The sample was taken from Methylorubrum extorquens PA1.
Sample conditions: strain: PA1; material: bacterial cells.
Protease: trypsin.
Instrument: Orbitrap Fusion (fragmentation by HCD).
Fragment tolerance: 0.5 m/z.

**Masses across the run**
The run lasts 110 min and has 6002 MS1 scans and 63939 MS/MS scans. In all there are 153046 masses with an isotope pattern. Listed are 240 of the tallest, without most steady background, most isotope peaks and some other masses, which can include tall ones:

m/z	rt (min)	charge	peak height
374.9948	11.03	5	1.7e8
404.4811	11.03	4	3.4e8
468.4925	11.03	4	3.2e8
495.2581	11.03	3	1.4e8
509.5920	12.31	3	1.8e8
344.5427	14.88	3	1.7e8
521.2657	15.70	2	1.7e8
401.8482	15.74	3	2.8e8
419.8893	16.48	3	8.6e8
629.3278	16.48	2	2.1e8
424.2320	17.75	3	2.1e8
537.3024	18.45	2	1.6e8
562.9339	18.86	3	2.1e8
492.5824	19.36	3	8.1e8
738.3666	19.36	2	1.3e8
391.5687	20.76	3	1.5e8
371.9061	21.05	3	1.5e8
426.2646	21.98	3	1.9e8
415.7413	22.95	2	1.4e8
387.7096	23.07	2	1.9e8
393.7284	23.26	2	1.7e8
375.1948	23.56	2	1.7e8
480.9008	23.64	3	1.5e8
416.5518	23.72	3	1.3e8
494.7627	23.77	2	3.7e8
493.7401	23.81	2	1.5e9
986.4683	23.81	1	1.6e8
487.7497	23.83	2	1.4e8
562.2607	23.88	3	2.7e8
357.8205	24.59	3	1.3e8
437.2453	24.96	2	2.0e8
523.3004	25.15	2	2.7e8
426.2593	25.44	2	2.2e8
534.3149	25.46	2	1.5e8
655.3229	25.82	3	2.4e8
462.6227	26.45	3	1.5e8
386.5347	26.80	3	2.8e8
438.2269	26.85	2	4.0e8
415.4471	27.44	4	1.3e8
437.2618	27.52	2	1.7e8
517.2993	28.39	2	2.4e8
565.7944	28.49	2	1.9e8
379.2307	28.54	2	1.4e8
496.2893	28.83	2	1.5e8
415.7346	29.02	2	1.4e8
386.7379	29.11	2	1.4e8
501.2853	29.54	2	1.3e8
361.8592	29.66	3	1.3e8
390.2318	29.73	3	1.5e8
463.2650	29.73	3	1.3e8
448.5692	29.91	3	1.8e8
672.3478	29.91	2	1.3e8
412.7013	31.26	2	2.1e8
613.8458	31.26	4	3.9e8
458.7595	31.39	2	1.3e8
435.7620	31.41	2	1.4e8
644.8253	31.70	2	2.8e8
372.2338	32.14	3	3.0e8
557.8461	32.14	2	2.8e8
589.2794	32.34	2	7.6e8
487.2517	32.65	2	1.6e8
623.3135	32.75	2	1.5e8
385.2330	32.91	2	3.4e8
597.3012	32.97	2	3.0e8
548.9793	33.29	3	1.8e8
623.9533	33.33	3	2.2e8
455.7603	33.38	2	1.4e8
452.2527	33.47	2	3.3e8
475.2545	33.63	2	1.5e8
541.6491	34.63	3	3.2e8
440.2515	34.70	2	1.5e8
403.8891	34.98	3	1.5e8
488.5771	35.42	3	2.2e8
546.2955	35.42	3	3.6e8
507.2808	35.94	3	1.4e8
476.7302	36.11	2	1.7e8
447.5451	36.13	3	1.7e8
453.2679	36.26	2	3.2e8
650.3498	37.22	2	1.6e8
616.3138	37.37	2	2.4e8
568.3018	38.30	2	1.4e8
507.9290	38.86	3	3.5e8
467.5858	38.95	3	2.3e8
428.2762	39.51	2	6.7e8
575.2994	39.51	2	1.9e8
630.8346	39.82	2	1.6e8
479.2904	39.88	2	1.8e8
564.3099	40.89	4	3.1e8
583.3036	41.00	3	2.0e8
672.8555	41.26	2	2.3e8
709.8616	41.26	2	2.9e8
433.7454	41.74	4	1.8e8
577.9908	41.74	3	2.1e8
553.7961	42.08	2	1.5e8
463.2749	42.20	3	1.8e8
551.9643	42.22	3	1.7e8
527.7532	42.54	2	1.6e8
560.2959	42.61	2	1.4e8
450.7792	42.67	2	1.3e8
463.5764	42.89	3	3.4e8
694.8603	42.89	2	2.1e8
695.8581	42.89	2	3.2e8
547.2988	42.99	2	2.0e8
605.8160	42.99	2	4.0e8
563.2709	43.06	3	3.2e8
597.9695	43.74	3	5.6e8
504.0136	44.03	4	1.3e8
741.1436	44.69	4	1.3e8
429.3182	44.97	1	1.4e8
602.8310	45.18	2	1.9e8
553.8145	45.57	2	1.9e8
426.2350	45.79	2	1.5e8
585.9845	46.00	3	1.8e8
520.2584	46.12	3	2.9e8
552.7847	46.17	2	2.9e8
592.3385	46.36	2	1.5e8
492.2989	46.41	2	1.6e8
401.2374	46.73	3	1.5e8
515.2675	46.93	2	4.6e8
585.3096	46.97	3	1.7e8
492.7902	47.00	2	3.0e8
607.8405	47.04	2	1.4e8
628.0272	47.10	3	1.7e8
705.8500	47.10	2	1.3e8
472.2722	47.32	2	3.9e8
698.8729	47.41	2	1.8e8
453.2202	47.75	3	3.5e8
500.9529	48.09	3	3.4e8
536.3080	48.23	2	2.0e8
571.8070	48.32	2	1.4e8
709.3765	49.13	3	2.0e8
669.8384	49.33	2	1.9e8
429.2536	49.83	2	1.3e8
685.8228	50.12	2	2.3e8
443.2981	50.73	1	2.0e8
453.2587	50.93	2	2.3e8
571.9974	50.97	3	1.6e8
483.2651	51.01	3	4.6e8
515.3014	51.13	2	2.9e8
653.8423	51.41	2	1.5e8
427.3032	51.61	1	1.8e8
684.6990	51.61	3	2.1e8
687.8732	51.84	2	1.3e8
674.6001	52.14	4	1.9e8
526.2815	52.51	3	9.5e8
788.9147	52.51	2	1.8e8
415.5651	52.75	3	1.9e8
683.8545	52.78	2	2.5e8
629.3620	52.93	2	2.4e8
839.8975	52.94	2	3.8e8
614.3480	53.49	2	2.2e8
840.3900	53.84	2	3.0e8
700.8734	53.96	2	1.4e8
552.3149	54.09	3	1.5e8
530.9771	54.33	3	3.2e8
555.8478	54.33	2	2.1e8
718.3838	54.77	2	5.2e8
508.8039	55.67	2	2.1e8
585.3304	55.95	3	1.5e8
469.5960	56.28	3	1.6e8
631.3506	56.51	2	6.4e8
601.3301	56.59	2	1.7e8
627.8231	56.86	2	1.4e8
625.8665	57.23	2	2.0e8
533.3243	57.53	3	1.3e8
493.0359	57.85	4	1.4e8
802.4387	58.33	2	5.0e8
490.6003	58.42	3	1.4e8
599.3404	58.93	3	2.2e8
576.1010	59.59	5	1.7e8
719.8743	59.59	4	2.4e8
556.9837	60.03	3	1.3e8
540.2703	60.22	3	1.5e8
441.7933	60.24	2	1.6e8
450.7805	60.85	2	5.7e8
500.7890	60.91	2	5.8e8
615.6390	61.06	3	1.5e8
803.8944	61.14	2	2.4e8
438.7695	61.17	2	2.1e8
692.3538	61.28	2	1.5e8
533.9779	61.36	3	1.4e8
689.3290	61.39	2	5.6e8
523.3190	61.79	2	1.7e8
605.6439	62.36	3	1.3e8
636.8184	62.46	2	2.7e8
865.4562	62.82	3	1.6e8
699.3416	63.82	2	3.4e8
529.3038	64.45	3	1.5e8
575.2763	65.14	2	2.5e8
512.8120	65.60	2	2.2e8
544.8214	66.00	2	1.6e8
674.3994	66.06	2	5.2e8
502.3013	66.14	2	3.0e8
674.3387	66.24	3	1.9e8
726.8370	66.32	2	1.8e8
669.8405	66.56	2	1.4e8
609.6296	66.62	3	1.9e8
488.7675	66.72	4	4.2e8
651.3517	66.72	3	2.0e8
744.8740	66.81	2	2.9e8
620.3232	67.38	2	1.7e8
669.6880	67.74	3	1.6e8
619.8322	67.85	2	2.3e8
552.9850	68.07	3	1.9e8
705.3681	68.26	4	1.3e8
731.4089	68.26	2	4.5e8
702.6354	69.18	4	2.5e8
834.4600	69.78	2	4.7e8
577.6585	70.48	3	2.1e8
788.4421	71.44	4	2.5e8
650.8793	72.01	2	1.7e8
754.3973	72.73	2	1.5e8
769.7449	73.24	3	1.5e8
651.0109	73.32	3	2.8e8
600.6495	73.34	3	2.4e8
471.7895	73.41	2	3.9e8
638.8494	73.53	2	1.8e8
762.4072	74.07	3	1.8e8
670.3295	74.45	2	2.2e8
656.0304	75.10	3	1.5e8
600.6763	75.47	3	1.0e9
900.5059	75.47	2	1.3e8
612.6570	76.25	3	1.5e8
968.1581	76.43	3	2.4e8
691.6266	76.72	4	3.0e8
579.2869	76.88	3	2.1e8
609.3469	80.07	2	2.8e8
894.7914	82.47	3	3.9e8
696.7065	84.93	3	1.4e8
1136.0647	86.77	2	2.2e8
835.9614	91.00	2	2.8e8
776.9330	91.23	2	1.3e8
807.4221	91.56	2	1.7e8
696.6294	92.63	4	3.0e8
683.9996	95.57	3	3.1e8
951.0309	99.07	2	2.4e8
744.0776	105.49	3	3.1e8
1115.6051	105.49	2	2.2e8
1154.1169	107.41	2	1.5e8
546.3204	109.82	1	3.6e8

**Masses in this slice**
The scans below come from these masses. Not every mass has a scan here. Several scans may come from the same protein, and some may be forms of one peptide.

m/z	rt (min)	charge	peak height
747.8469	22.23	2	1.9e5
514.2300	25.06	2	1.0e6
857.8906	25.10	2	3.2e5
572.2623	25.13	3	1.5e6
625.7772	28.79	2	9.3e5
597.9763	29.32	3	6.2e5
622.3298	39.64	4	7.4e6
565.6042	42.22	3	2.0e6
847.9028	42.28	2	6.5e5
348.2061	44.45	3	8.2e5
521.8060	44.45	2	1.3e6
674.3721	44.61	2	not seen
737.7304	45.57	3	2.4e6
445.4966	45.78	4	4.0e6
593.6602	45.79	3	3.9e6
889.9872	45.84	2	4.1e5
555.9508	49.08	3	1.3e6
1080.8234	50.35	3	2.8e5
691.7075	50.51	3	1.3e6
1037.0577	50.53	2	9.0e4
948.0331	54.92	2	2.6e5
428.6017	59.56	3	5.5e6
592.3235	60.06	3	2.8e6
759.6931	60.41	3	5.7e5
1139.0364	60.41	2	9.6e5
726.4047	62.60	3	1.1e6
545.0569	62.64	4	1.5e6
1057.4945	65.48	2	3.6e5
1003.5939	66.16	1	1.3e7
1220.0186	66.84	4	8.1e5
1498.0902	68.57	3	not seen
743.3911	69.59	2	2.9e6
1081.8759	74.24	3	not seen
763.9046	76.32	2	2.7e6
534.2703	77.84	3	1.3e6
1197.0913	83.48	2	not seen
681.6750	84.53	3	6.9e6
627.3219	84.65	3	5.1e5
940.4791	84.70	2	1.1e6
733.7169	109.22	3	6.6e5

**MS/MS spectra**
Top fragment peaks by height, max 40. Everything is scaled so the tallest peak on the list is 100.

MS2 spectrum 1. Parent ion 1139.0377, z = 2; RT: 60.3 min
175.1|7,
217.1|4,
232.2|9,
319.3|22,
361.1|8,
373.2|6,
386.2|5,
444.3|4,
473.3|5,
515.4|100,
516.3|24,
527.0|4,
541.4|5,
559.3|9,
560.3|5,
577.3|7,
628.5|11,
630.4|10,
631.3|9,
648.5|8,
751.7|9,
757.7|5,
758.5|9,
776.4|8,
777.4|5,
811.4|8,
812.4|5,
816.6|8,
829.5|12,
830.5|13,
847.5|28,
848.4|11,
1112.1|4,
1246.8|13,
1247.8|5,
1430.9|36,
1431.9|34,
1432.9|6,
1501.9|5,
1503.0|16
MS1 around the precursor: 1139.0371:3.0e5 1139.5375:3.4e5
Annotation: y_5 = 515.4, y_14 = 1430.9, y_14+i = 1431.9, b_9 = 847.5, y_5+i = 516.3, y_3 = 319.3, b_9-NH3 = 830.5, y_12 = 1246.8, b_9-H2O = 829.5, b_9+i = 848.4, y_6 = 628.5, b_7-H2O = 630.4, b_8-H2O = 758.5, y_15^2 = 751.7, y_2 = 232.2, b_6-H2O = 559.3, b_7 = 648.5, b_8 = 776.4, y_8 = 816.6, b_6 = 577.3, y_1 = 175.1, b_4-H2O = 373.2, y_12+i = 1247.8, y_15 = 1501.9, b_5-H2O = 444.3, b_2 = 217.1
Interpretation: SESSADAQAPSPGFESTLPVSGR
Confidence in the match: 99%
Alternatives: n/a
Protein: MBL fold metallo-hydrolase (KEC54_16195, A0AAX3WBU5, Methylorubrum extorquens)

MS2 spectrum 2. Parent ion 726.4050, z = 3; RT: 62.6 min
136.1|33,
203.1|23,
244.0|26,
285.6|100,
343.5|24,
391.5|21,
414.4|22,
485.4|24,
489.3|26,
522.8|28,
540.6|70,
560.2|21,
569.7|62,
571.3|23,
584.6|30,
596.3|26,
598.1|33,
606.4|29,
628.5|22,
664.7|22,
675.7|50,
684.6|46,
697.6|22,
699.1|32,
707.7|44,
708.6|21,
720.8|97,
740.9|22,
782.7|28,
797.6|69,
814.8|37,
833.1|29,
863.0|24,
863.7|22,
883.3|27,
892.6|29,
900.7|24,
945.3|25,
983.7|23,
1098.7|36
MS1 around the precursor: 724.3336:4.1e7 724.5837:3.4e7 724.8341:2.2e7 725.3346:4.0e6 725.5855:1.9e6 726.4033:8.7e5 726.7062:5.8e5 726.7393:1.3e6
Annotation: precursor-H2O^3 = 720.8, y_10^2 = 540.6, b_7 = 797.6, b_10 = 1098.7, y_11^2 = 598.1, b_11^2 = 606.4, y_7 = 782.7, b_4^2 = 244.0, y_6^2 = 343.5, b_9 = 983.7
Interpretation: RVETVLVADDIALPDAARPR
Confidence in the match: 90%
Alternatives: n/a
Protein: Dihydroxyacetone kinase (Glycerone kinase) (dhaK, A0A2N9AWM6, Methylorubrum extorquens)

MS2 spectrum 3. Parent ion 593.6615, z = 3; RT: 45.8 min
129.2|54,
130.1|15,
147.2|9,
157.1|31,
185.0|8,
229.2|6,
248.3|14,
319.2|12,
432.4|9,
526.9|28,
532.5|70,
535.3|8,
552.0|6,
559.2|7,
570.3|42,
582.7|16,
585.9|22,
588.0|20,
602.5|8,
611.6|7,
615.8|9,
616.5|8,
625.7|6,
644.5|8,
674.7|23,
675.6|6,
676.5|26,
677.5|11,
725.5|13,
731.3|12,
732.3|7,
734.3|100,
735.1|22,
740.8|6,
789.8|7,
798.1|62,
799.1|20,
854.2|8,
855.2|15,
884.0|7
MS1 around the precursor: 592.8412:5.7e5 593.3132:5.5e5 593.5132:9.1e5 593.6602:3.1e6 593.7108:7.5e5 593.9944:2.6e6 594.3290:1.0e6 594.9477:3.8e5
Annotation: y_13^2 = 734.3, y_14^3 = 532.5, y_14^2 = 798.1, y_1-H2O = 129.2, y_15^3 = 570.3, a_2 or b_3^2 = 157.1, y_12^2 = 676.5, b_12^2 = 674.7, y_11-H2O^2 = 585.9, precursor-H2O^3 = 588.0, y_2 = 248.3, y_7 or b_13^2 = 731.3, y_3 = 319.2, y_4 = 432.4, b_11-H2O^2 = 615.8, y_1 = 147.2, b_2 = 185.0
Interpretation: ALKDYADRDSIVLATK
Confidence in the match: 99%
Alternatives: n/a
Protein: NAD(P)-dependent aldo/keto reductase (TK0001_0670, A0A2N9AJ82, Methylorubrum extorquens)

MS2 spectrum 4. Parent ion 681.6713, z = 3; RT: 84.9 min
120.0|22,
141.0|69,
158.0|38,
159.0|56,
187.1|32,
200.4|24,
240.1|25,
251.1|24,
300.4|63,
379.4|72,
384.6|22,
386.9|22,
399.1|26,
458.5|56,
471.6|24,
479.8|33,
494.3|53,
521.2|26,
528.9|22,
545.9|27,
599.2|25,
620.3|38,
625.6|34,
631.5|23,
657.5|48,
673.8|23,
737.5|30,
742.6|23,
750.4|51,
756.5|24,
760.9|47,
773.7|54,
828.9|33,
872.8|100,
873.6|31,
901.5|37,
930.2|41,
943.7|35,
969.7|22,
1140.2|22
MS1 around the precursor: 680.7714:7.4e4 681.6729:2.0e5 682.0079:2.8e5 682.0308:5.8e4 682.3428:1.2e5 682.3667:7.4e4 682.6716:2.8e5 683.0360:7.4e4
Annotation: y_14^2 = 872.8, y_3 = 379.4, b_2 = 300.4, imm. W = 159.0, y_4 = 494.3, y_5 = 657.5, y_7 = 901.5, y_6^2 = 386.9, imm. F = 120.0
Interpretation: LWIREPFLSEDYDFGR
Confidence in the match: 99%
Alternatives: n/a
Protein: Metallophosphoesterase (TK0001_3524, A0A2N9AS34, Methylorubrum extorquens)

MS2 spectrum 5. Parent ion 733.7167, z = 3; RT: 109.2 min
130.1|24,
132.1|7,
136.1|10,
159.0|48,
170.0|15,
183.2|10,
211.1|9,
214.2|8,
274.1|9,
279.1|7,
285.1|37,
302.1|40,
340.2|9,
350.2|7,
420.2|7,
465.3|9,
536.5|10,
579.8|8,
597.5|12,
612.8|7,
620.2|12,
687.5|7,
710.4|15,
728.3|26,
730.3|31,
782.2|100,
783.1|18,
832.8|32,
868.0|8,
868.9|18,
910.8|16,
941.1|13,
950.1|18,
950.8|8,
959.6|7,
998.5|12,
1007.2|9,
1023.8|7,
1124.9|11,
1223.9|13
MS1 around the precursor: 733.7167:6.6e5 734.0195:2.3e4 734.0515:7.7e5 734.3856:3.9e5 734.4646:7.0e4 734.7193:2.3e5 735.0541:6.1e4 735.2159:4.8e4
Annotation: y_14^2 = 782.2, imm. W = 159.0, b_2 = 302.1, y_15^2 = 832.8, y_8 = 910.8, y_11 = 1223.9, y_5 = 597.5, y_18-H2O^2 = 998.5, y_10 = 1124.9, b_4 = 536.5, imm. Y = 136.1, b_3 = 465.3, y_18^2 = 1007.2, y_16^2 = 868.0, b_8-NH3 = 959.6, y_11^2 = 612.8, y_9 = 1023.8
Interpretation: WDYATPIEVTLEALHDVVK
Confidence in the match: 99%
Alternatives: n/a
Protein: NAD(P)-dependent aldo/keto reductase (TK0001_0670, A0A2N9AJ82, Methylorubrum extorquens)

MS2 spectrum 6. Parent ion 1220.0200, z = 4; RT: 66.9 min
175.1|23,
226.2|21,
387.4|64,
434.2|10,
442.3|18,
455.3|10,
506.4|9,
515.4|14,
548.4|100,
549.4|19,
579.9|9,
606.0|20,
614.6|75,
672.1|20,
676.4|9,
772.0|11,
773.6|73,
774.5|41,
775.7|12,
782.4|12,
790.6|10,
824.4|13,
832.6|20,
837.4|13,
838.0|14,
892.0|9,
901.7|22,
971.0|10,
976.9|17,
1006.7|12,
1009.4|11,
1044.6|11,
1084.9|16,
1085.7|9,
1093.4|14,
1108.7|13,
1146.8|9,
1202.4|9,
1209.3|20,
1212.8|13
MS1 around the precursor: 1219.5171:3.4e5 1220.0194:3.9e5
Annotation: nothing assigned
Interpretation: unidentified

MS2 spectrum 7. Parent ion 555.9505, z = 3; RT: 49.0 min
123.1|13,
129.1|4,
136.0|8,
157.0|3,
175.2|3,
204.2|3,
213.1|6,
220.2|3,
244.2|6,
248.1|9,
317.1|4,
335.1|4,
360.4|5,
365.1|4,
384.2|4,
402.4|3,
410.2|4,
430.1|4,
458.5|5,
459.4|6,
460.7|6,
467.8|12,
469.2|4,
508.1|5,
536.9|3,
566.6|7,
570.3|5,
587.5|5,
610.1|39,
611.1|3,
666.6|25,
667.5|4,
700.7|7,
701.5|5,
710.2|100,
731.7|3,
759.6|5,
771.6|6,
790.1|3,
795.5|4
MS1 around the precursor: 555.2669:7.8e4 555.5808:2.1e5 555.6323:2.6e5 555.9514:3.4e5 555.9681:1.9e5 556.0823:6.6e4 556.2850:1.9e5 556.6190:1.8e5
Annotation: y_13^2 = 710.2, y_11^2 = 610.1, y_12^2 = 666.6, y_13-H2O^3 = 467.8, b_2 = 248.1, y_8^2 = 458.5, y_7 = 759.6, b_3-H2O = 317.1, b_4-H2O = 430.1, b_3 = 335.1, y_14^2 = 790.1, y_1 = 175.2, a_2 = 220.2
Interpretation: SC[+57.0215]SISSERPAVIFGR
Confidence in the match: 99%
Alternatives: n/a
Protein: Thioredoxin reductase (KEC54_25210, A0AAX3WDQ8, Methylorubrum extorquens)

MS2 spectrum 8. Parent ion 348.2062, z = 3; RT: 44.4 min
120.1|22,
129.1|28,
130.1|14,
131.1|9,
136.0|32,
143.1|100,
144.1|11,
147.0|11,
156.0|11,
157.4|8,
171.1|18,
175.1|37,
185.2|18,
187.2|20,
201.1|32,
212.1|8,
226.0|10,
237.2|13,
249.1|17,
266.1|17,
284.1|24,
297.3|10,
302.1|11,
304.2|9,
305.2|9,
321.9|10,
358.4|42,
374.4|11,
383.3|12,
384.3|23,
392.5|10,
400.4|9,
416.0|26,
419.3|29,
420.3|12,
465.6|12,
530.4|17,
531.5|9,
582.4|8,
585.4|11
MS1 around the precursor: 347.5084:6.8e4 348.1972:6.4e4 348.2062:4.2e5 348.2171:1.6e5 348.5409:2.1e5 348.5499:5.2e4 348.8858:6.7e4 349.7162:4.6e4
Annotation: a_2 = 143.1, b_5^2 = 201.1, y_1-H2O = 129.1, y_2 = 284.1, imm. F = 120.1, b_2 = 171.1, y_4 = 530.4, y_3 = 383.3, y_1 = 147.0
Interpretation: GLAGTLFVHK
Confidence in the match: 99%
Alternatives: n/a
Protein: Dihydroxyacetone kinase (Glycerone kinase) (dhaK, A0A2N9AWM6, Methylorubrum extorquens)

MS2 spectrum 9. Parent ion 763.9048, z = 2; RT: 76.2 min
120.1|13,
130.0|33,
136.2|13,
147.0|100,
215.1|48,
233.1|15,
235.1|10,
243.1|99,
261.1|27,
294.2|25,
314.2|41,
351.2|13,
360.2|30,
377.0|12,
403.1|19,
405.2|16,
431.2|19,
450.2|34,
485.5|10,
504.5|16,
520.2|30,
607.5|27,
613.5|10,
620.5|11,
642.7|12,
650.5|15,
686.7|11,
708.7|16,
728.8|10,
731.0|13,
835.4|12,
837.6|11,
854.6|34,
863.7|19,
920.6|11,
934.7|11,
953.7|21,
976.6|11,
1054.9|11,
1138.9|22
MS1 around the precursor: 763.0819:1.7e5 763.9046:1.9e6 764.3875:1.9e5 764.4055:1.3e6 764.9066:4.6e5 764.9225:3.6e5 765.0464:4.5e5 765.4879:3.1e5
Annotation: y_1 = 147.0, b_2 = 243.1, a_2 = 215.1, b_3 = 314.2, y_4 = 450.2, y_8 = 854.6, y_1-NH3 = 130.0, y_11^2 = 607.5, y_2 = 294.2, y_9 = 953.7, imm. F = 120.1, imm. Y = 136.2, y_3 = 351.2, y_6 = 620.5
Interpretation: LEAPYVPHAVVGFQ
Confidence in the match: 99%
Alternatives: n/a
Protein: NAD(P)-dependent aldo/keto reductase (TK0001_0670, A0A2N9AJ82, Methylorubrum extorquens)

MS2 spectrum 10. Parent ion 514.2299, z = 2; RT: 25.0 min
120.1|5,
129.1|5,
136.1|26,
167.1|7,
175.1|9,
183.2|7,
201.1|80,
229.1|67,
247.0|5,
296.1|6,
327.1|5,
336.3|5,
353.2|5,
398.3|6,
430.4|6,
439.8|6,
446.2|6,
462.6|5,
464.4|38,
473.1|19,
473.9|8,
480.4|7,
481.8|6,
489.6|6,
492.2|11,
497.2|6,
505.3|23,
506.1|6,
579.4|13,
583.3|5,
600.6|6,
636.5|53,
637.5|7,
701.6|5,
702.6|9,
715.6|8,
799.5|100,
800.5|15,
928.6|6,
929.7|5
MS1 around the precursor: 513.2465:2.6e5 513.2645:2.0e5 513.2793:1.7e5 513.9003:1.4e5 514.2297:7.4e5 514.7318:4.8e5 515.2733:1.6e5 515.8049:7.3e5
Annotation: y_7 = 799.5, a_2 = 201.1, b_2 = 229.1, y_6 = 636.5, y_4 = 464.4, imm. Y = 136.1, precursor-H2O^2 = 505.3, y_7+i = 800.5, y_5 = 579.4, y_1 = 175.1, y_6+i = 637.5, y_8 = 928.6, y_8+i = 929.7
Interpretation: VEYGDGTMR
Confidence in the match: 99%
Alternatives: n/a
Protein: DUF2093 domain-containing protein (BK022_27295, Q8VMU8, Methylorubrum extorquens)

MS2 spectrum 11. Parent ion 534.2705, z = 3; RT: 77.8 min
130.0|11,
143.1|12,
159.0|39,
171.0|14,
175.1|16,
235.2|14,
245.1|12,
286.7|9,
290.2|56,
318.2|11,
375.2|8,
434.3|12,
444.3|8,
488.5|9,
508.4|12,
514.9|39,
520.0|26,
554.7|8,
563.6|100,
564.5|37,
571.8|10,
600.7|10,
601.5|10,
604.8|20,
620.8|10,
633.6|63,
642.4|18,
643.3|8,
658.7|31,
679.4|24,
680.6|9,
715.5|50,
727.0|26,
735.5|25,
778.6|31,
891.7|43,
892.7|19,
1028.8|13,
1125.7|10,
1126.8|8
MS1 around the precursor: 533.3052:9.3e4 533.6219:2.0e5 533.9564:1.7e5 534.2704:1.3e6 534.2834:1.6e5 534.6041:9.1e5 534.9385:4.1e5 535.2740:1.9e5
Annotation: y_9^2 = 563.6, y_11-H2O^2 = 633.6, a_2 = 290.2, y_7 = 891.7, imm. W = 159.0, y_8^2 = 514.9, y_6 = 778.6, y_12^2 = 735.5, y_5 = 679.4, y_7+i = 892.7, y_11^2 = 642.4, y_1 = 175.1, y_8 = 1028.8, b_2 = 318.2, y_9 = 1125.7, y_5+i = 680.6, y_9+i = 1126.8, b_3 = 375.2, y_9-H2O^2 = 554.7
Interpretation: MWGTPHLVDFIER
Confidence in the match: 99%
Alternatives: n/a
Protein: Murein DD-endopeptidase, penicillin-insensitive (Modular protein) (TK0001_2441, A0A2N9AP13, Methylorubrum extorquens)

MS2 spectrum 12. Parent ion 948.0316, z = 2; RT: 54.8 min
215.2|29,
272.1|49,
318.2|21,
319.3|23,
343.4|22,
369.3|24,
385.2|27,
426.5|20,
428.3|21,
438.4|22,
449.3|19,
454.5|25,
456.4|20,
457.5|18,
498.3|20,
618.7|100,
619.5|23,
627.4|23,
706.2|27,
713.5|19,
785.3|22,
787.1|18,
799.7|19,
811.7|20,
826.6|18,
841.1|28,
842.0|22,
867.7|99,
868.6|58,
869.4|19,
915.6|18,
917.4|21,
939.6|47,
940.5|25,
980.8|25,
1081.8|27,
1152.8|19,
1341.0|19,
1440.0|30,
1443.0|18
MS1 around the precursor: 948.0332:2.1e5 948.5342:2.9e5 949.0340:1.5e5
Annotation: y_12-H2O^2 = 618.7, y_8 = 867.7, y_8+i = 868.6, y_2 or b_3 = 272.1, y_14 = 1440.0, b_2 = 215.2, y_17^2 = 841.1, y_10 = 1081.8, b_4 = 385.2, y_9 = 980.8, y_12^2 = 627.4, b_5-H2O = 438.4, a_5 = 428.3, b_5 = 456.4, y_4 = 498.3, y_13 = 1341.0, y_11 = 1152.8, y_6 = 713.5, b_10 = 915.6
Interpretation: TLGIAVSTATIPGSKPEPR
Confidence in the match: 99%
Alternatives: n/a
Protein: Dihydroxyacetone kinase (Glycerone kinase) (dhaK, A0A2N9AWM6, Methylorubrum extorquens)

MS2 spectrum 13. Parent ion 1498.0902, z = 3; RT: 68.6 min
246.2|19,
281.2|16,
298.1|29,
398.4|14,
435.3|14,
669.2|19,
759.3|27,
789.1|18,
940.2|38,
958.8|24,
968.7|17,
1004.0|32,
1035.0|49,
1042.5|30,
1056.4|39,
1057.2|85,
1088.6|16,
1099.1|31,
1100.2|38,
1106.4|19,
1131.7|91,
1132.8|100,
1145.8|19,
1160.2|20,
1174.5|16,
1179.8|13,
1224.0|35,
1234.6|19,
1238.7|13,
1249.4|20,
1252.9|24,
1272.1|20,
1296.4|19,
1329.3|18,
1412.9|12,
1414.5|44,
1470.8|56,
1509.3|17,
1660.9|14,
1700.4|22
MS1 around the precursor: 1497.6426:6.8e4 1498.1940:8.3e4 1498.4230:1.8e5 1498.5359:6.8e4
Annotation: nothing assigned
Interpretation: unassigned

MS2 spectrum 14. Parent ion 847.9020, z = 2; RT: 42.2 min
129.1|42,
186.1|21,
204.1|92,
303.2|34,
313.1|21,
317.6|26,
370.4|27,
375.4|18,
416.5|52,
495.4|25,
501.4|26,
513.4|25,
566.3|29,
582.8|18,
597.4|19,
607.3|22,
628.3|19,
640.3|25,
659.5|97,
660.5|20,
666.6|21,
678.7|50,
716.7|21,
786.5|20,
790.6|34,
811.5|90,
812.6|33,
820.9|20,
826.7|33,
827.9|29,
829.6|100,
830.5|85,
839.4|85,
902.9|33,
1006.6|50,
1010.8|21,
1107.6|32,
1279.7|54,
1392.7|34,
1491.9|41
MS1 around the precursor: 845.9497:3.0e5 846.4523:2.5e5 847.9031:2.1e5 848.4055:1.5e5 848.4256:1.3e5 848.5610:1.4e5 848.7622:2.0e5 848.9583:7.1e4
Annotation: y_13^2 = 659.5, y_2 = 204.1, b_12 = 1279.7, y_4 = 416.5, y_1-H2O = 129.1, b_14 = 1491.9, y_3 = 303.2, b_13 = 1392.7, y_15^2 = 790.6, y_5-H2O = 513.4, b_12^2 = 640.3, y_2-H2O = 186.1, b_11^2 = 582.8
Interpretation: DFDAGSARQESDLVGK
Confidence in the match: 90%
Alternatives: n/a
Protein: NAD(P)-dependent aldo/keto reductase (TK0001_0670, A0A2N9AJ82, Methylorubrum extorquens)

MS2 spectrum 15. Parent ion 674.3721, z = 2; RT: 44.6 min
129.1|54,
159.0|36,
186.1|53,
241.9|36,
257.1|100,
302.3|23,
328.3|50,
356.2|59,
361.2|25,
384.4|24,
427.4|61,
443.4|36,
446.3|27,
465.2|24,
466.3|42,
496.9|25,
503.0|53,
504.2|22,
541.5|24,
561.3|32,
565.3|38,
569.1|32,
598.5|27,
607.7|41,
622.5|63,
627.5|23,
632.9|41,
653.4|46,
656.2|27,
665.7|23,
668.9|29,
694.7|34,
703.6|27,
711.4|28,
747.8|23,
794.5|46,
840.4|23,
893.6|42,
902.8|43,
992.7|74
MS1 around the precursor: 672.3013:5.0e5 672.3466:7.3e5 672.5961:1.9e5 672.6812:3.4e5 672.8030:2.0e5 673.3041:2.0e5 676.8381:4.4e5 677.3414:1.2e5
Annotation: b_3 = 257.1, y_9 = 992.7, y_5 = 622.5, b_4 = 356.2, b_2 = 186.1, y_7 = 794.5, y_8 = 893.6, y_3 = 466.3, y_4 = 565.3, y_9^2 = 496.9, precursor-H2O^2 = 665.7
Interpretation: GQAVVVATGVQYR
Confidence in the match: 99%
Alternatives: n/a
Protein: Thioredoxin reductase (KEC54_25210, A0AAX3WDQ8, Methylorubrum extorquens)

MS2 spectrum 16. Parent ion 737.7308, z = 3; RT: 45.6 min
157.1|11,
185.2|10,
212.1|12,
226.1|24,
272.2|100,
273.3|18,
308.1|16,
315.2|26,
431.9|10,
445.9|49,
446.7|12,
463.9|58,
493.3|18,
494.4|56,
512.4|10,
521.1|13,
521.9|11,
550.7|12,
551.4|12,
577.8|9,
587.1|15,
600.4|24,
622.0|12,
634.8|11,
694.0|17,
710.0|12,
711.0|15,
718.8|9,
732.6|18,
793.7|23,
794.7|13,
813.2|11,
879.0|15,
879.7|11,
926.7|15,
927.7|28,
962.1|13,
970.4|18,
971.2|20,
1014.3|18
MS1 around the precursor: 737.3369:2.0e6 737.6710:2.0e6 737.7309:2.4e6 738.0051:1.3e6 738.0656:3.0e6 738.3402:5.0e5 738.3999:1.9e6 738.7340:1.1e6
Annotation: y_9^2 = 463.9, b_10^2 = 494.4, b_9^2 = 445.9, y_18^2 = 927.7, y_3 = 315.2, y_6 = 600.4, b_8 = 793.7, y_17^2 = 879.0, y_9 = 926.7, b_8+i = 794.7, y_10^2 = 521.1, y_14^2 = 710.0
Interpretation: GSVNPKPLPPLANPNDPSTPAK
Confidence in the match: 90%
Alternatives: n/a
Protein: Murein DD-endopeptidase, penicillin-insensitive (Modular protein) (TK0001_2441, A0A2N9AP13, Methylorubrum extorquens)

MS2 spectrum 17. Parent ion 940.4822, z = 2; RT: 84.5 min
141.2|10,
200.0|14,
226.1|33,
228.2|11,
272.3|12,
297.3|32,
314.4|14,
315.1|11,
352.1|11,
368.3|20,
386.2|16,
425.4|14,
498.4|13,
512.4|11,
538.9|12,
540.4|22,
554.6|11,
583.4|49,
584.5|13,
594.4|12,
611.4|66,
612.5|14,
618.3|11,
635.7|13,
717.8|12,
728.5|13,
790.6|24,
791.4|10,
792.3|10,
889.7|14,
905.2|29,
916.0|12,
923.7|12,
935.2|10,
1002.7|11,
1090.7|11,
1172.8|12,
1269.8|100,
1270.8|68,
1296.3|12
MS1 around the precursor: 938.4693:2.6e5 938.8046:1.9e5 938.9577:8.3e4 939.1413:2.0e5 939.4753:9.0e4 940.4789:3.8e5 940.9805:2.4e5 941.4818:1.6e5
Annotation: y_12 = 1269.8, y_12+i = 1270.8, b_6 = 611.4, a_6 = 583.4, b_3 = 297.3, y_17^2 = 905.2, y_7 = 790.6, b_4 = 368.3, b_5 = 425.4, y_8 = 889.7, b_6+i = 612.5, y_12^2 = 635.7, y_13^2 = 728.5, b_6-NH3 = 594.4, y_11 = 1172.8, y_2 = 272.3, y_9 = 1002.7, b_11 = 1090.7, y_5 = 618.3, y_7+i = 791.4, a_2 = 141.2
Interpretation: APQAGWPGLLVGDMSQPR
Confidence in the match: 99%
Alternatives: n/a
Protein: Murein DD-endopeptidase, penicillin-insensitive (Modular protein) (TK0001_2441, A0A2N9AP13, Methylorubrum extorquens)

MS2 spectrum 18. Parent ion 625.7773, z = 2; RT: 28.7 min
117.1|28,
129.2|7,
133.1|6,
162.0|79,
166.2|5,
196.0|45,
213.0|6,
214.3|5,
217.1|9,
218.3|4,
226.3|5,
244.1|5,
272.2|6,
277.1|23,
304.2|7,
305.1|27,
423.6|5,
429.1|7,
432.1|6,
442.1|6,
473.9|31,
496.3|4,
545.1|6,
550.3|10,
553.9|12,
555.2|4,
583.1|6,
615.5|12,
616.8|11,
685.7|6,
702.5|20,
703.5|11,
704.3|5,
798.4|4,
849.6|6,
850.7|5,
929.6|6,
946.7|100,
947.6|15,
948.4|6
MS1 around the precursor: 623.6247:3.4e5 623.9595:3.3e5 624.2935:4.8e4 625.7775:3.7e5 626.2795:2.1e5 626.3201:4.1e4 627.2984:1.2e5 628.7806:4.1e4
Annotation: nothing assigned
Interpretation: not identified

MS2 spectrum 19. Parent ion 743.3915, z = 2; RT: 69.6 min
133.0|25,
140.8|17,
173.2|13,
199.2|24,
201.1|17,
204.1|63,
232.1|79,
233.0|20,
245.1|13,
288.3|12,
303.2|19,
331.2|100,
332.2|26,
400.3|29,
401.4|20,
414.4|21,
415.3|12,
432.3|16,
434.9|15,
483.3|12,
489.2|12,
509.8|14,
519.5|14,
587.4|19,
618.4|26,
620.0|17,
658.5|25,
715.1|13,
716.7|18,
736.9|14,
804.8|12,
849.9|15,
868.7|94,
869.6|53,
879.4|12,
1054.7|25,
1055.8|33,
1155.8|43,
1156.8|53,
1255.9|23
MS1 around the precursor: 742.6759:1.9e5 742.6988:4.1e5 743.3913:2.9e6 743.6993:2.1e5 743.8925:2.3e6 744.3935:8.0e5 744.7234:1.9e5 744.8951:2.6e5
Annotation: b_3 = 331.2, y_8 = 868.7, b_2 = 232.1, a_2 = 204.1, y_8+i = 869.6, y_11 = 1155.8, b_6 = 618.4, y_6 = 658.5, y_10 = 1054.7, a_1 = 133.0, b_4-H2O = 414.4, a_3 = 303.2, y_5 = 587.4, b_4 = 432.3, y_8^2 = 434.9, b_5 = 489.2, y_2 = 288.3
Interpretation: C[+57.0215]AVTGEPIALDALR
Confidence in the match: 99%
Alternatives: n/a
Protein: DUF2093 domain-containing protein (BK022_27295, Q8VMU8, Methylorubrum extorquens)

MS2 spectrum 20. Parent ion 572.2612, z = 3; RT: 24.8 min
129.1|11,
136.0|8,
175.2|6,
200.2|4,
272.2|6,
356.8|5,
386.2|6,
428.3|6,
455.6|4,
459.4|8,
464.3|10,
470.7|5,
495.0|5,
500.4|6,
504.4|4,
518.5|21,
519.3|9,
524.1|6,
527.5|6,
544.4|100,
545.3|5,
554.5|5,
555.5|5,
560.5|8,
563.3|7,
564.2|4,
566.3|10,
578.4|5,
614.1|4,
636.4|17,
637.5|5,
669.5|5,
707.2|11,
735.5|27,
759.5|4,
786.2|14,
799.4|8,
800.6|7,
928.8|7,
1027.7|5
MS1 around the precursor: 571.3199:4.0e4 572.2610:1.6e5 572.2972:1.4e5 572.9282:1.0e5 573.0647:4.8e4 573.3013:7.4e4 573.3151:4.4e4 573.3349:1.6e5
Compared with scan 10, the neutral mass is about 687.32 Da heavier. The peaks in common include that scan's y_1, y_4, y_6 and y_7.
Annotation: y_14^2 = 735.5, y_15-H2O^3 = 518.5, y_6 = 636.4, y_15^2 = 786.2, y_13^2 = 707.2, precursor-H2O^3 = 566.3, y_4 = 464.3, y_7 = 799.4, y_1 = 175.2, y_10^2 = 578.4, y_12-H2O^2 = 669.5, y_6+i = 637.5, y_9 = 1027.7, y_11^2 = 614.1
Interpretation: GSTGGEAKVEYGDGTMR
Confidence in the match: 99%
Alternatives: n/a
Protein: DUF2093 domain-containing protein (BK022_27295, Q8VMU8, Methylorubrum extorquens)

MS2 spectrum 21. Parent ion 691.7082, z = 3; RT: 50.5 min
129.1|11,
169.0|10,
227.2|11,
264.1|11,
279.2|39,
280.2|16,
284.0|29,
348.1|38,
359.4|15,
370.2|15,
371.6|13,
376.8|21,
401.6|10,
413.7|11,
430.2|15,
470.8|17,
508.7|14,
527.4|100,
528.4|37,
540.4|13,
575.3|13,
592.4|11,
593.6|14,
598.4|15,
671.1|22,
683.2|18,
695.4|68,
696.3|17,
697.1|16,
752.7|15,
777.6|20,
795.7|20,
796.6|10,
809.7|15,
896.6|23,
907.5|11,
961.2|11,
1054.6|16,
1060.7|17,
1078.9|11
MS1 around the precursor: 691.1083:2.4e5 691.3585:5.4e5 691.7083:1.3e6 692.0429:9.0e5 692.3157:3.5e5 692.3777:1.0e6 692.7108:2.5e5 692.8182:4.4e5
Annotation: y_5 = 527.4, y_7 = 695.4, y_7^2 = 348.1, y_5+i = 528.4, y_10 = 896.6, y_8^2 = 376.8, b_7 = 795.7, b_7-H2O = 777.6, b_10-H2O = 1060.7, y_7+i = 696.3, y_3 = 359.4, y_4 = 430.2, y_9 = 809.7, y_6 = 598.4, y_8 = 752.7, b_10 = 1078.9, b_7+i = 796.6
Interpretation: ESIVRPLPEGVSGGPAPAPSR
Confidence in the match: 99%
Alternatives: n/a
Protein: Dihydroxyacetone kinase (Glycerone kinase) (dhaK, A0A2N9AWM6, Methylorubrum extorquens)

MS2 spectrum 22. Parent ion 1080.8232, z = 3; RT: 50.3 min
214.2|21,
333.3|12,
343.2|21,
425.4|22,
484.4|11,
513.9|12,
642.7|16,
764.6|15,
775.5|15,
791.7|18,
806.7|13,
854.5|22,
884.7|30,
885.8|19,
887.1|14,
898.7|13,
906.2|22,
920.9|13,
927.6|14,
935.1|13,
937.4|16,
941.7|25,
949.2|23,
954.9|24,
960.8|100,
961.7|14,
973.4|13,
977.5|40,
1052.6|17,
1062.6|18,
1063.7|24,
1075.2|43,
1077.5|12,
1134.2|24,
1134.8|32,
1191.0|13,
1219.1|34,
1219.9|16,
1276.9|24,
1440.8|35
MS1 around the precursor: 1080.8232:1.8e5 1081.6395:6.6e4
Annotation: y_27^3 = 960.8, precursor-H2O^3 = 1075.2, y_27^2 = 1440.8, y_23^2 = 1219.1, y_21^2 = 1134.8, y_17^2 = 941.7, y_24^2 = 1276.9, y_16^2 or b_19-H2O^2 = 906.2, y_3 = 425.4, b_3-H2O = 214.2, b_4-H2O = 343.2, y_22^2 = 1191.0, b_10 = 973.4, y_8^2 = 513.9, y_20^2 = 1077.5
Interpretation: SGSEPTEDGLDAEAAGQVNEGTVDEGHYHLR
Confidence in the match: 90%
Alternatives: n/a
Protein: KaiB domain protein (Mchl_4477, B7KP01, Methylorubrum extorquens)

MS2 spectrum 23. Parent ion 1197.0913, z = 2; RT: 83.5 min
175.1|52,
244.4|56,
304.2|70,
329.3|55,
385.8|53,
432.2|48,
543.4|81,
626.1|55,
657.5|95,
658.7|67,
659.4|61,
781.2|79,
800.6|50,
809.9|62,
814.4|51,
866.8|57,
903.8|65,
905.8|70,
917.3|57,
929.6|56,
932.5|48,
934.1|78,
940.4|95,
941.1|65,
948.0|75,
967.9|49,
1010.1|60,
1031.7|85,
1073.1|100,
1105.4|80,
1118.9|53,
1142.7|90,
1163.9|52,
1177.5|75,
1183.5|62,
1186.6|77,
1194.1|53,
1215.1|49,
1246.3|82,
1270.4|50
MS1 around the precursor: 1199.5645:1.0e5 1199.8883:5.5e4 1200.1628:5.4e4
Annotation: y_6 = 657.5, y_5 = 543.4, y_10 = 1105.4, y_18^2 = 948.0, y_2 = 304.2, y_8 = 903.8, y_17^2 = 866.8, b_4 = 329.3, y_1 = 175.1, b_10 = 932.5
Interpretation: AAGEGIYGVNADGITTFVNPAAER
Confidence in the match: 99%
Alternatives: n/a
Protein: Sigma 54-interacting transcriptional regulator (KEC54_15560, A0AAX3WCN4, Methylorubrum extorquens)

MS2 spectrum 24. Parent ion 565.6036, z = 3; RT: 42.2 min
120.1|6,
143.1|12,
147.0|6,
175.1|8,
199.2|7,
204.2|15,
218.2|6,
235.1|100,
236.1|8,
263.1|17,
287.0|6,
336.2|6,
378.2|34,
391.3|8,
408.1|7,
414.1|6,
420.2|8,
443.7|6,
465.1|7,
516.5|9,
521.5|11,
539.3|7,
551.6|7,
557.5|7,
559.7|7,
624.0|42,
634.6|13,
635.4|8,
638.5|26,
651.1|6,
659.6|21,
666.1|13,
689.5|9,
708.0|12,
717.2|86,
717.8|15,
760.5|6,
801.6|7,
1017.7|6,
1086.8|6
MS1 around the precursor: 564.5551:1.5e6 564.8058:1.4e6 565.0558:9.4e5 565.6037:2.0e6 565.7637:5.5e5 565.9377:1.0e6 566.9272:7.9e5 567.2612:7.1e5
Annotation: a_2 = 235.1, y_14^2 = 717.2, y_12^2 = 624.0, b_3 = 378.2, y_13^2 = 659.6, b_2 = 263.1, y_2 = 204.2, y_14-H2O^2 = 708.0, y_15-H2O^3 = 521.5, y_9^2 = 516.5, b_10^2 = 539.3, precursor-H2O^3 = 559.7, y_1 = 147.0, imm. F = 120.1
Interpretation: DFDAGSARQESDLVGK
Confidence in the match: 99%
Alternatives: n/a
Protein: NAD(P)-dependent aldo/keto reductase (TK0001_0670, A0A2N9AJ82, Methylorubrum extorquens)

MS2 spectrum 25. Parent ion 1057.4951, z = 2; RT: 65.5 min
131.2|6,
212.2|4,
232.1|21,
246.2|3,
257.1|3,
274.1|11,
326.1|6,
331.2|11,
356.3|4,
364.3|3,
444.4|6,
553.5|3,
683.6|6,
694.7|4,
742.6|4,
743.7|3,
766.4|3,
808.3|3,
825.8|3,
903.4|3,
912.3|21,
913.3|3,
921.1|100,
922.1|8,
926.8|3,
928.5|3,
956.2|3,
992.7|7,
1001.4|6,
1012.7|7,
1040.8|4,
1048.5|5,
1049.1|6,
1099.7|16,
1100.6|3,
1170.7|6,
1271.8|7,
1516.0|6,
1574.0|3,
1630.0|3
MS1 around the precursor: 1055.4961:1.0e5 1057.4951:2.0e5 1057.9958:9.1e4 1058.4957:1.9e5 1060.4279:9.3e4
Annotation: y_18^2 = 921.1, y_18-H2O^2 = 912.3, y_2 = 232.1, y_10 = 1099.7, b_2 = 274.1, y_3 = 331.2, y_12 = 1271.8, y_9 = 1012.7, y_11 = 1170.7, y_19^2 = 1001.4, y_14 = 1516.0, y_4 = 444.4, y_6 = 694.7, y_10+i = 1100.6, y_16 = 1630.0, a_2 = 246.2, b_9-H2O = 926.8
Interpretation: IC[+57.0215]PNGGPFTASGTC[+57.0215]SYIVGR
Confidence in the match: 99%
Alternatives: n/a
Protein: MBL fold metallo-hydrolase (KEC54_16195, A0AAX3WBU5, Methylorubrum extorquens)

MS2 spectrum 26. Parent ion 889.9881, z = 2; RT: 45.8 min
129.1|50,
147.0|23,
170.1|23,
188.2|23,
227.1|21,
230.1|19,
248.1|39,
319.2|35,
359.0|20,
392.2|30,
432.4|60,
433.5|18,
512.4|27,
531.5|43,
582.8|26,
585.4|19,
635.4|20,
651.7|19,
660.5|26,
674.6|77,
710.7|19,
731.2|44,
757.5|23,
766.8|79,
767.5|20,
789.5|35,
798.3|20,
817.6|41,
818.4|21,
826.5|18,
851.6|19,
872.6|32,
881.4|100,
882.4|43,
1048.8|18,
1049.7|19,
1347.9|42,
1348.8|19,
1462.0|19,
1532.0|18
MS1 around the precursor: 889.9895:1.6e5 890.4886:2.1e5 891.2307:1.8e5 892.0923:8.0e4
Same neutral mass as scan 3, at another charge and at about the same time. Recurring here: scan 3's b_12^2, y_1, y_2, y_3, y_4 and y_14^2.
Annotation: precursor-H2O^2 = 881.4, b_14^2 = 766.8, b_12^2 = 674.6, y_4 = 432.4, y_1-H2O = 129.1, b_13^2 or y_7 = 731.2, y_5 = 531.5, b_12 = 1347.9, y_2 = 248.1, y_3 = 319.2, y_1 = 147.0, y_14^2 = 798.3, y_2-H2O = 230.1, b_12+i = 1348.8, b_14 = 1532.0, y_4+i = 433.5
Interpretation: ALKDYADRDSIVLATK
Confidence in the match: 90%
Alternatives: n/a
Protein: NAD(P)-dependent aldo/keto reductase (TK0001_0670, A0A2N9AJ82, Methylorubrum extorquens)

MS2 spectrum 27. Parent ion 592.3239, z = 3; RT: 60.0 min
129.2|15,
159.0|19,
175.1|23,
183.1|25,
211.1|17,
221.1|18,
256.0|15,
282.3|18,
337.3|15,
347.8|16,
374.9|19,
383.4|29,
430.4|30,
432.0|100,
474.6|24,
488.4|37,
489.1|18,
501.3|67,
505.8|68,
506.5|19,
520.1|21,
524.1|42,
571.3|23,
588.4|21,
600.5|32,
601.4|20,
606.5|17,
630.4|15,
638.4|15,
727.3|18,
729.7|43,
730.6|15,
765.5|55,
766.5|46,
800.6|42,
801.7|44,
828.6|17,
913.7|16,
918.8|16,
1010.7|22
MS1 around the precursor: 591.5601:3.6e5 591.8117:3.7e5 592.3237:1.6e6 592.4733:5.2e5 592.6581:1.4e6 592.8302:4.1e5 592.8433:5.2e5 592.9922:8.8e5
Annotation: b_11^2 = 432.0, y_10^2 = 505.8, y_5 = 501.3, b_10 or b_18^2 = 765.5, y_7 = 729.7, b_13^2 = 524.1, y_8 = 800.6, b_12^2 = 488.4, y_6 = 600.5, y_4 = 430.4, b_10^2 = 383.4, y_1 = 175.1, y_10 = 1010.7, b_14^2 = 588.4, y_9 = 913.7, b_9^2 = 347.8, b_4 = 337.3, y_7+i = 730.6
Interpretation: AAGHAAASGAPLAEVAALAR
Confidence in the match: 99%
Alternatives: n/a
Protein: Dihydroxyacetone kinase (Glycerone kinase) (dhaK, A0A2N9AWM6, Methylorubrum extorquens)

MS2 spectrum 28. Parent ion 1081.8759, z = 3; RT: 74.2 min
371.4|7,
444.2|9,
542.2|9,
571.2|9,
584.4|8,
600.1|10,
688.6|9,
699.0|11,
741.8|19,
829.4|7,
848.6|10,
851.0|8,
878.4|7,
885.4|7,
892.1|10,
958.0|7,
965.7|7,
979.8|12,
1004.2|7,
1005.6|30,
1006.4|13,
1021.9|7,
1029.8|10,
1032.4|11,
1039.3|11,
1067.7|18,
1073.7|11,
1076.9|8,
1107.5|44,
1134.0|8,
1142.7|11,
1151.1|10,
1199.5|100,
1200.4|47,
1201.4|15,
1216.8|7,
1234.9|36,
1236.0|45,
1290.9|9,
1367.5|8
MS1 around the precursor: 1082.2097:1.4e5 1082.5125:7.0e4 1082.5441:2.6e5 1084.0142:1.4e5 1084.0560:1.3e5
Annotation: y_23^2 = 1199.5, b_25-H2O^2 = 1236.0, y_21^2 = 1107.5, y_24^2 = 1234.9, y_14^2 = 741.8, y_16^2 = 848.6, y_11^2 = 600.1, y_17^2 = 892.1, y_19^2 = 1029.8, b_5-H2O = 444.2, y_5 = 571.2, b_9-H2O = 829.4
Interpretation: SESSADAQAPSPGFESTLPVSGRTEALSPLVR
Confidence in the match: 90%
Alternatives: n/a
Protein: MBL fold metallo-hydrolase (KEC54_16195, A0AAX3WBU5, Methylorubrum extorquens)

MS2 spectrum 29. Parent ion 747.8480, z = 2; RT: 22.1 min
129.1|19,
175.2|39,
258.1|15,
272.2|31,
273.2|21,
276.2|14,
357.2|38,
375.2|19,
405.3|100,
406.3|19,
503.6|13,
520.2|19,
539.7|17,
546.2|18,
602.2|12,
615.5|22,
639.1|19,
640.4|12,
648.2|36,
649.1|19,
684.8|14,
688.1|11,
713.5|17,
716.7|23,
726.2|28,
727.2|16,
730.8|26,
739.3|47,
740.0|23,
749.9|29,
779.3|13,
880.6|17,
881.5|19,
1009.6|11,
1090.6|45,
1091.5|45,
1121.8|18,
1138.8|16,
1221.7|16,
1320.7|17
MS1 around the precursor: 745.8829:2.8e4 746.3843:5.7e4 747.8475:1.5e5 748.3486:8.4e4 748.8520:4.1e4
Annotation: y_3 = 405.3, precursor-H2O^2 = 739.3, b_10 = 1090.6, y_1 = 175.2, b_3 = 357.2, y_11^2 = 648.2, b_5 = 615.5, y_4 = 520.2, y_3+i = 406.3, y_11-H2O^2 = 639.1, b_12 = 1320.7, y_8 = 880.6, y_10 = 1138.8, b_11 = 1221.7, y_7 = 779.3, y_9 = 1009.6
Interpretation: AEREETSATDMVR
Confidence in the match: 99%
Alternatives: n/a
Protein: Murein DD-endopeptidase, penicillin-insensitive (Modular protein) (TK0001_2441, A0A2N9AP13, Methylorubrum extorquens)

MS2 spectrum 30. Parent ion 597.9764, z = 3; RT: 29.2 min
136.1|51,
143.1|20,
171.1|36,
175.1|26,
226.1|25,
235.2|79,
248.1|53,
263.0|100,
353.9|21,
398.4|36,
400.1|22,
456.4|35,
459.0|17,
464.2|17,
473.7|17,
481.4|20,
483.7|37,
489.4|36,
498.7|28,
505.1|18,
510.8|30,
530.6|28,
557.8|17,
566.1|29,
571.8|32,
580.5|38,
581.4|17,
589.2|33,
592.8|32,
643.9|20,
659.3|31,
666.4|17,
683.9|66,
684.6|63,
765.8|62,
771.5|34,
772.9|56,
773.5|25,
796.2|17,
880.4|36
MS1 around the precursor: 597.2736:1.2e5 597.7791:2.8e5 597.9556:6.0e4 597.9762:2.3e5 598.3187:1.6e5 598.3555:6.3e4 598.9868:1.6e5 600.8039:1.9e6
Annotation: b_2 = 263.0, a_2 = 235.2, y_13^2 = 683.9, y_14^2 or b_14^2 = 765.8, imm. Y = 136.1, y_5 = 489.4, a_3 = 398.4, y_13^3 = 456.4, y_8 = 771.5, y_14^3 = 510.8, y_1 = 175.1
Interpretation: VYYPQKNQPNAGGLSR
Confidence in the match: 80%
Alternatives: n/a
Protein: NAD(P)-dependent aldo/keto reductase (TK0001_0670, A0A2N9AJ82, Methylorubrum extorquens), if the peptide is right

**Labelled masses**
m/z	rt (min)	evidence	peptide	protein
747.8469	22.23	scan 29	AEREETSATDMVR	Murein DD-endopeptidase, penicillin-insensitive (Modular protein) (A0A2N9AP13)
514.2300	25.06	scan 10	VEYGDGTMR	DUF2093 domain-containing protein (Q8VMU8)
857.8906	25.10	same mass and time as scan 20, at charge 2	GSTGGEAKVEYGDGTMR	DUF2093 domain-containing protein (Q8VMU8)
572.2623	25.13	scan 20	GSTGGEAKVEYGDGTMR	DUF2093 domain-containing protein (Q8VMU8)
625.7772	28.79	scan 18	unlabelled	-
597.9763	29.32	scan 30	VYYPQKNQPNAGGLSR (uncertain)	NAD(P)-dependent aldo/keto reductase (A0A2N9AJ82), if the peptide is right
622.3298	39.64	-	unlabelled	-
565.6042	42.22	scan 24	DFDAGSARQESDLVGK	NAD(P)-dependent aldo/keto reductase (A0A2N9AJ82)
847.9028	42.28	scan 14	DFDAGSARQESDLVGK	NAD(P)-dependent aldo/keto reductase (A0A2N9AJ82)
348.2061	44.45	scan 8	GLAGTLFVHK	dhaK
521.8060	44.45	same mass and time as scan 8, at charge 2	GLAGTLFVHK	dhaK
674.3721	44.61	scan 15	GQAVVVATGVQYR	Thioredoxin reductase (A0AAX3WDQ8)
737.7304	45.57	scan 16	GSVNPKPLPPLANPNDPSTPAK	Murein DD-endopeptidase, penicillin-insensitive (Modular protein) (A0A2N9AP13)
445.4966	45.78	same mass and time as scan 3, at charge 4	ALKDYADRDSIVLATK	NAD(P)-dependent aldo/keto reductase (A0A2N9AJ82)
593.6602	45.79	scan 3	ALKDYADRDSIVLATK	NAD(P)-dependent aldo/keto reductase (A0A2N9AJ82)
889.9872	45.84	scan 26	ALKDYADRDSIVLATK	NAD(P)-dependent aldo/keto reductase (A0A2N9AJ82)
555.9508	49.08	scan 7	SC[+57.0215]SISSERPAVIFGR	Thioredoxin reductase (A0AAX3WDQ8)
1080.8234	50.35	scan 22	SGSEPTEDGLDAEAAGQVNEGTVDEGHYHLR	KaiB domain protein (B7KP01)
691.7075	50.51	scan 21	ESIVRPLPEGVSGGPAPAPSR	dhaK
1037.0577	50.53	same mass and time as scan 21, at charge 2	ESIVRPLPEGVSGGPAPAPSR	dhaK
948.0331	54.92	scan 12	TLGIAVSTATIPGSKPEPR	dhaK
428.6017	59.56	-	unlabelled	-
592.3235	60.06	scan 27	AAGHAAASGAPLAEVAALAR	dhaK
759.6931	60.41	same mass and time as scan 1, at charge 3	SESSADAQAPSPGFESTLPVSGR	MBL fold metallo-hydrolase (A0AAX3WBU5)
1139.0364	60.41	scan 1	SESSADAQAPSPGFESTLPVSGR	MBL fold metallo-hydrolase (A0AAX3WBU5)
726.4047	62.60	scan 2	RVETVLVADDIALPDAARPR	dhaK
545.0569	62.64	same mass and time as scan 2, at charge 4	RVETVLVADDIALPDAARPR	dhaK
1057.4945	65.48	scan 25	IC[+57.0215]PNGGPFTASGTC[+57.0215]SYIVGR	MBL fold metallo-hydrolase (A0AAX3WBU5)
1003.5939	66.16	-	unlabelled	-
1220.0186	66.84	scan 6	unlabelled	-
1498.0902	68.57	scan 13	unlabelled	-
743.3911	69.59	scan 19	C[+57.0215]AVTGEPIALDALR	DUF2093 domain-containing protein (Q8VMU8)
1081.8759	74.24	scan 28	SESSADAQAPSPGFESTLPVSGRTEALSPLVR	MBL fold metallo-hydrolase (A0AAX3WBU5)
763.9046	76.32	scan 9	LEAPYVPHAVVGFQ	NAD(P)-dependent aldo/keto reductase (A0A2N9AJ82)
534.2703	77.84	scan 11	MWGTPHLVDFIER	Murein DD-endopeptidase, penicillin-insensitive (Modular protein) (A0A2N9AP13)
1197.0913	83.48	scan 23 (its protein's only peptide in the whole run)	AAGEGIYGVNADGITTFVNPAAER	Sigma 54-interacting transcriptional regulator (A0AAX3WCN4) (rests on one peptide)
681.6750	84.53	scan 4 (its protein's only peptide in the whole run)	LWIREPFLSEDYDFGR	Metallophosphoesterase (A0A2N9AS34) (rests on one peptide)
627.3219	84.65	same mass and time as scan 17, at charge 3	APQAGWPGLLVGDMSQPR	Murein DD-endopeptidase, penicillin-insensitive (Modular protein) (A0A2N9AP13)
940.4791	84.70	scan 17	APQAGWPGLLVGDMSQPR	Murein DD-endopeptidase, penicillin-insensitive (Modular protein) (A0A2N9AP13)
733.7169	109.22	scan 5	WDYATPIEVTLEALHDVVK	NAD(P)-dependent aldo/keto reductase (A0A2N9AJ82)

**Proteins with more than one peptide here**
- Scans 1, 25 and 28: 3 peptides of MBL fold metallo-hydrolase (KEC54_16195, A0AAX3WBU5, Methylorubrum extorquens). These scans cover residues 2-33 and 36-55 of its 310 residues.
- Scans 2, 8, 12, 21 and 27: 5 peptides of Dihydroxyacetone kinase (Glycerone kinase) (dhaK, A0A2N9AWM6, Methylorubrum extorquens). These scans cover residues 129-178, 186-204 and 332-352 of its 545 residues.
- Scans 3, 5, 9, 14, 24 and 26: 4 peptides of NAD(P)-dependent aldo/keto reductase (TK0001_0670, A0A2N9AJ82, Methylorubrum extorquens). These scans cover residues 77-92, 135-153, 228-243 and 317-330 of its 330 residues. Scan 30 may belong here too.
- Scans 7 and 15: 2 peptides of Thioredoxin reductase (KEC54_25210, A0AAX3WDQ8, Methylorubrum extorquens). These scans cover residues 184-198 and 328-340 of its 538 residues.
- Scans 10, 19 and 20: 3 peptides of DUF2093 domain-containing protein (BK022_27295, Q8VMU8, Methylorubrum extorquens). These scans cover residues 8-24 and 34-47 of its 74 residues.
- Scans 11, 16, 17 and 29: 4 peptides of Murein DD-endopeptidase, penicillin-insensitive (Modular protein) (TK0001_2441, A0A2N9AP13, Methylorubrum extorquens). These scans cover residues 28-49, 97-109, 114-131 and 163-175 of its 349 residues.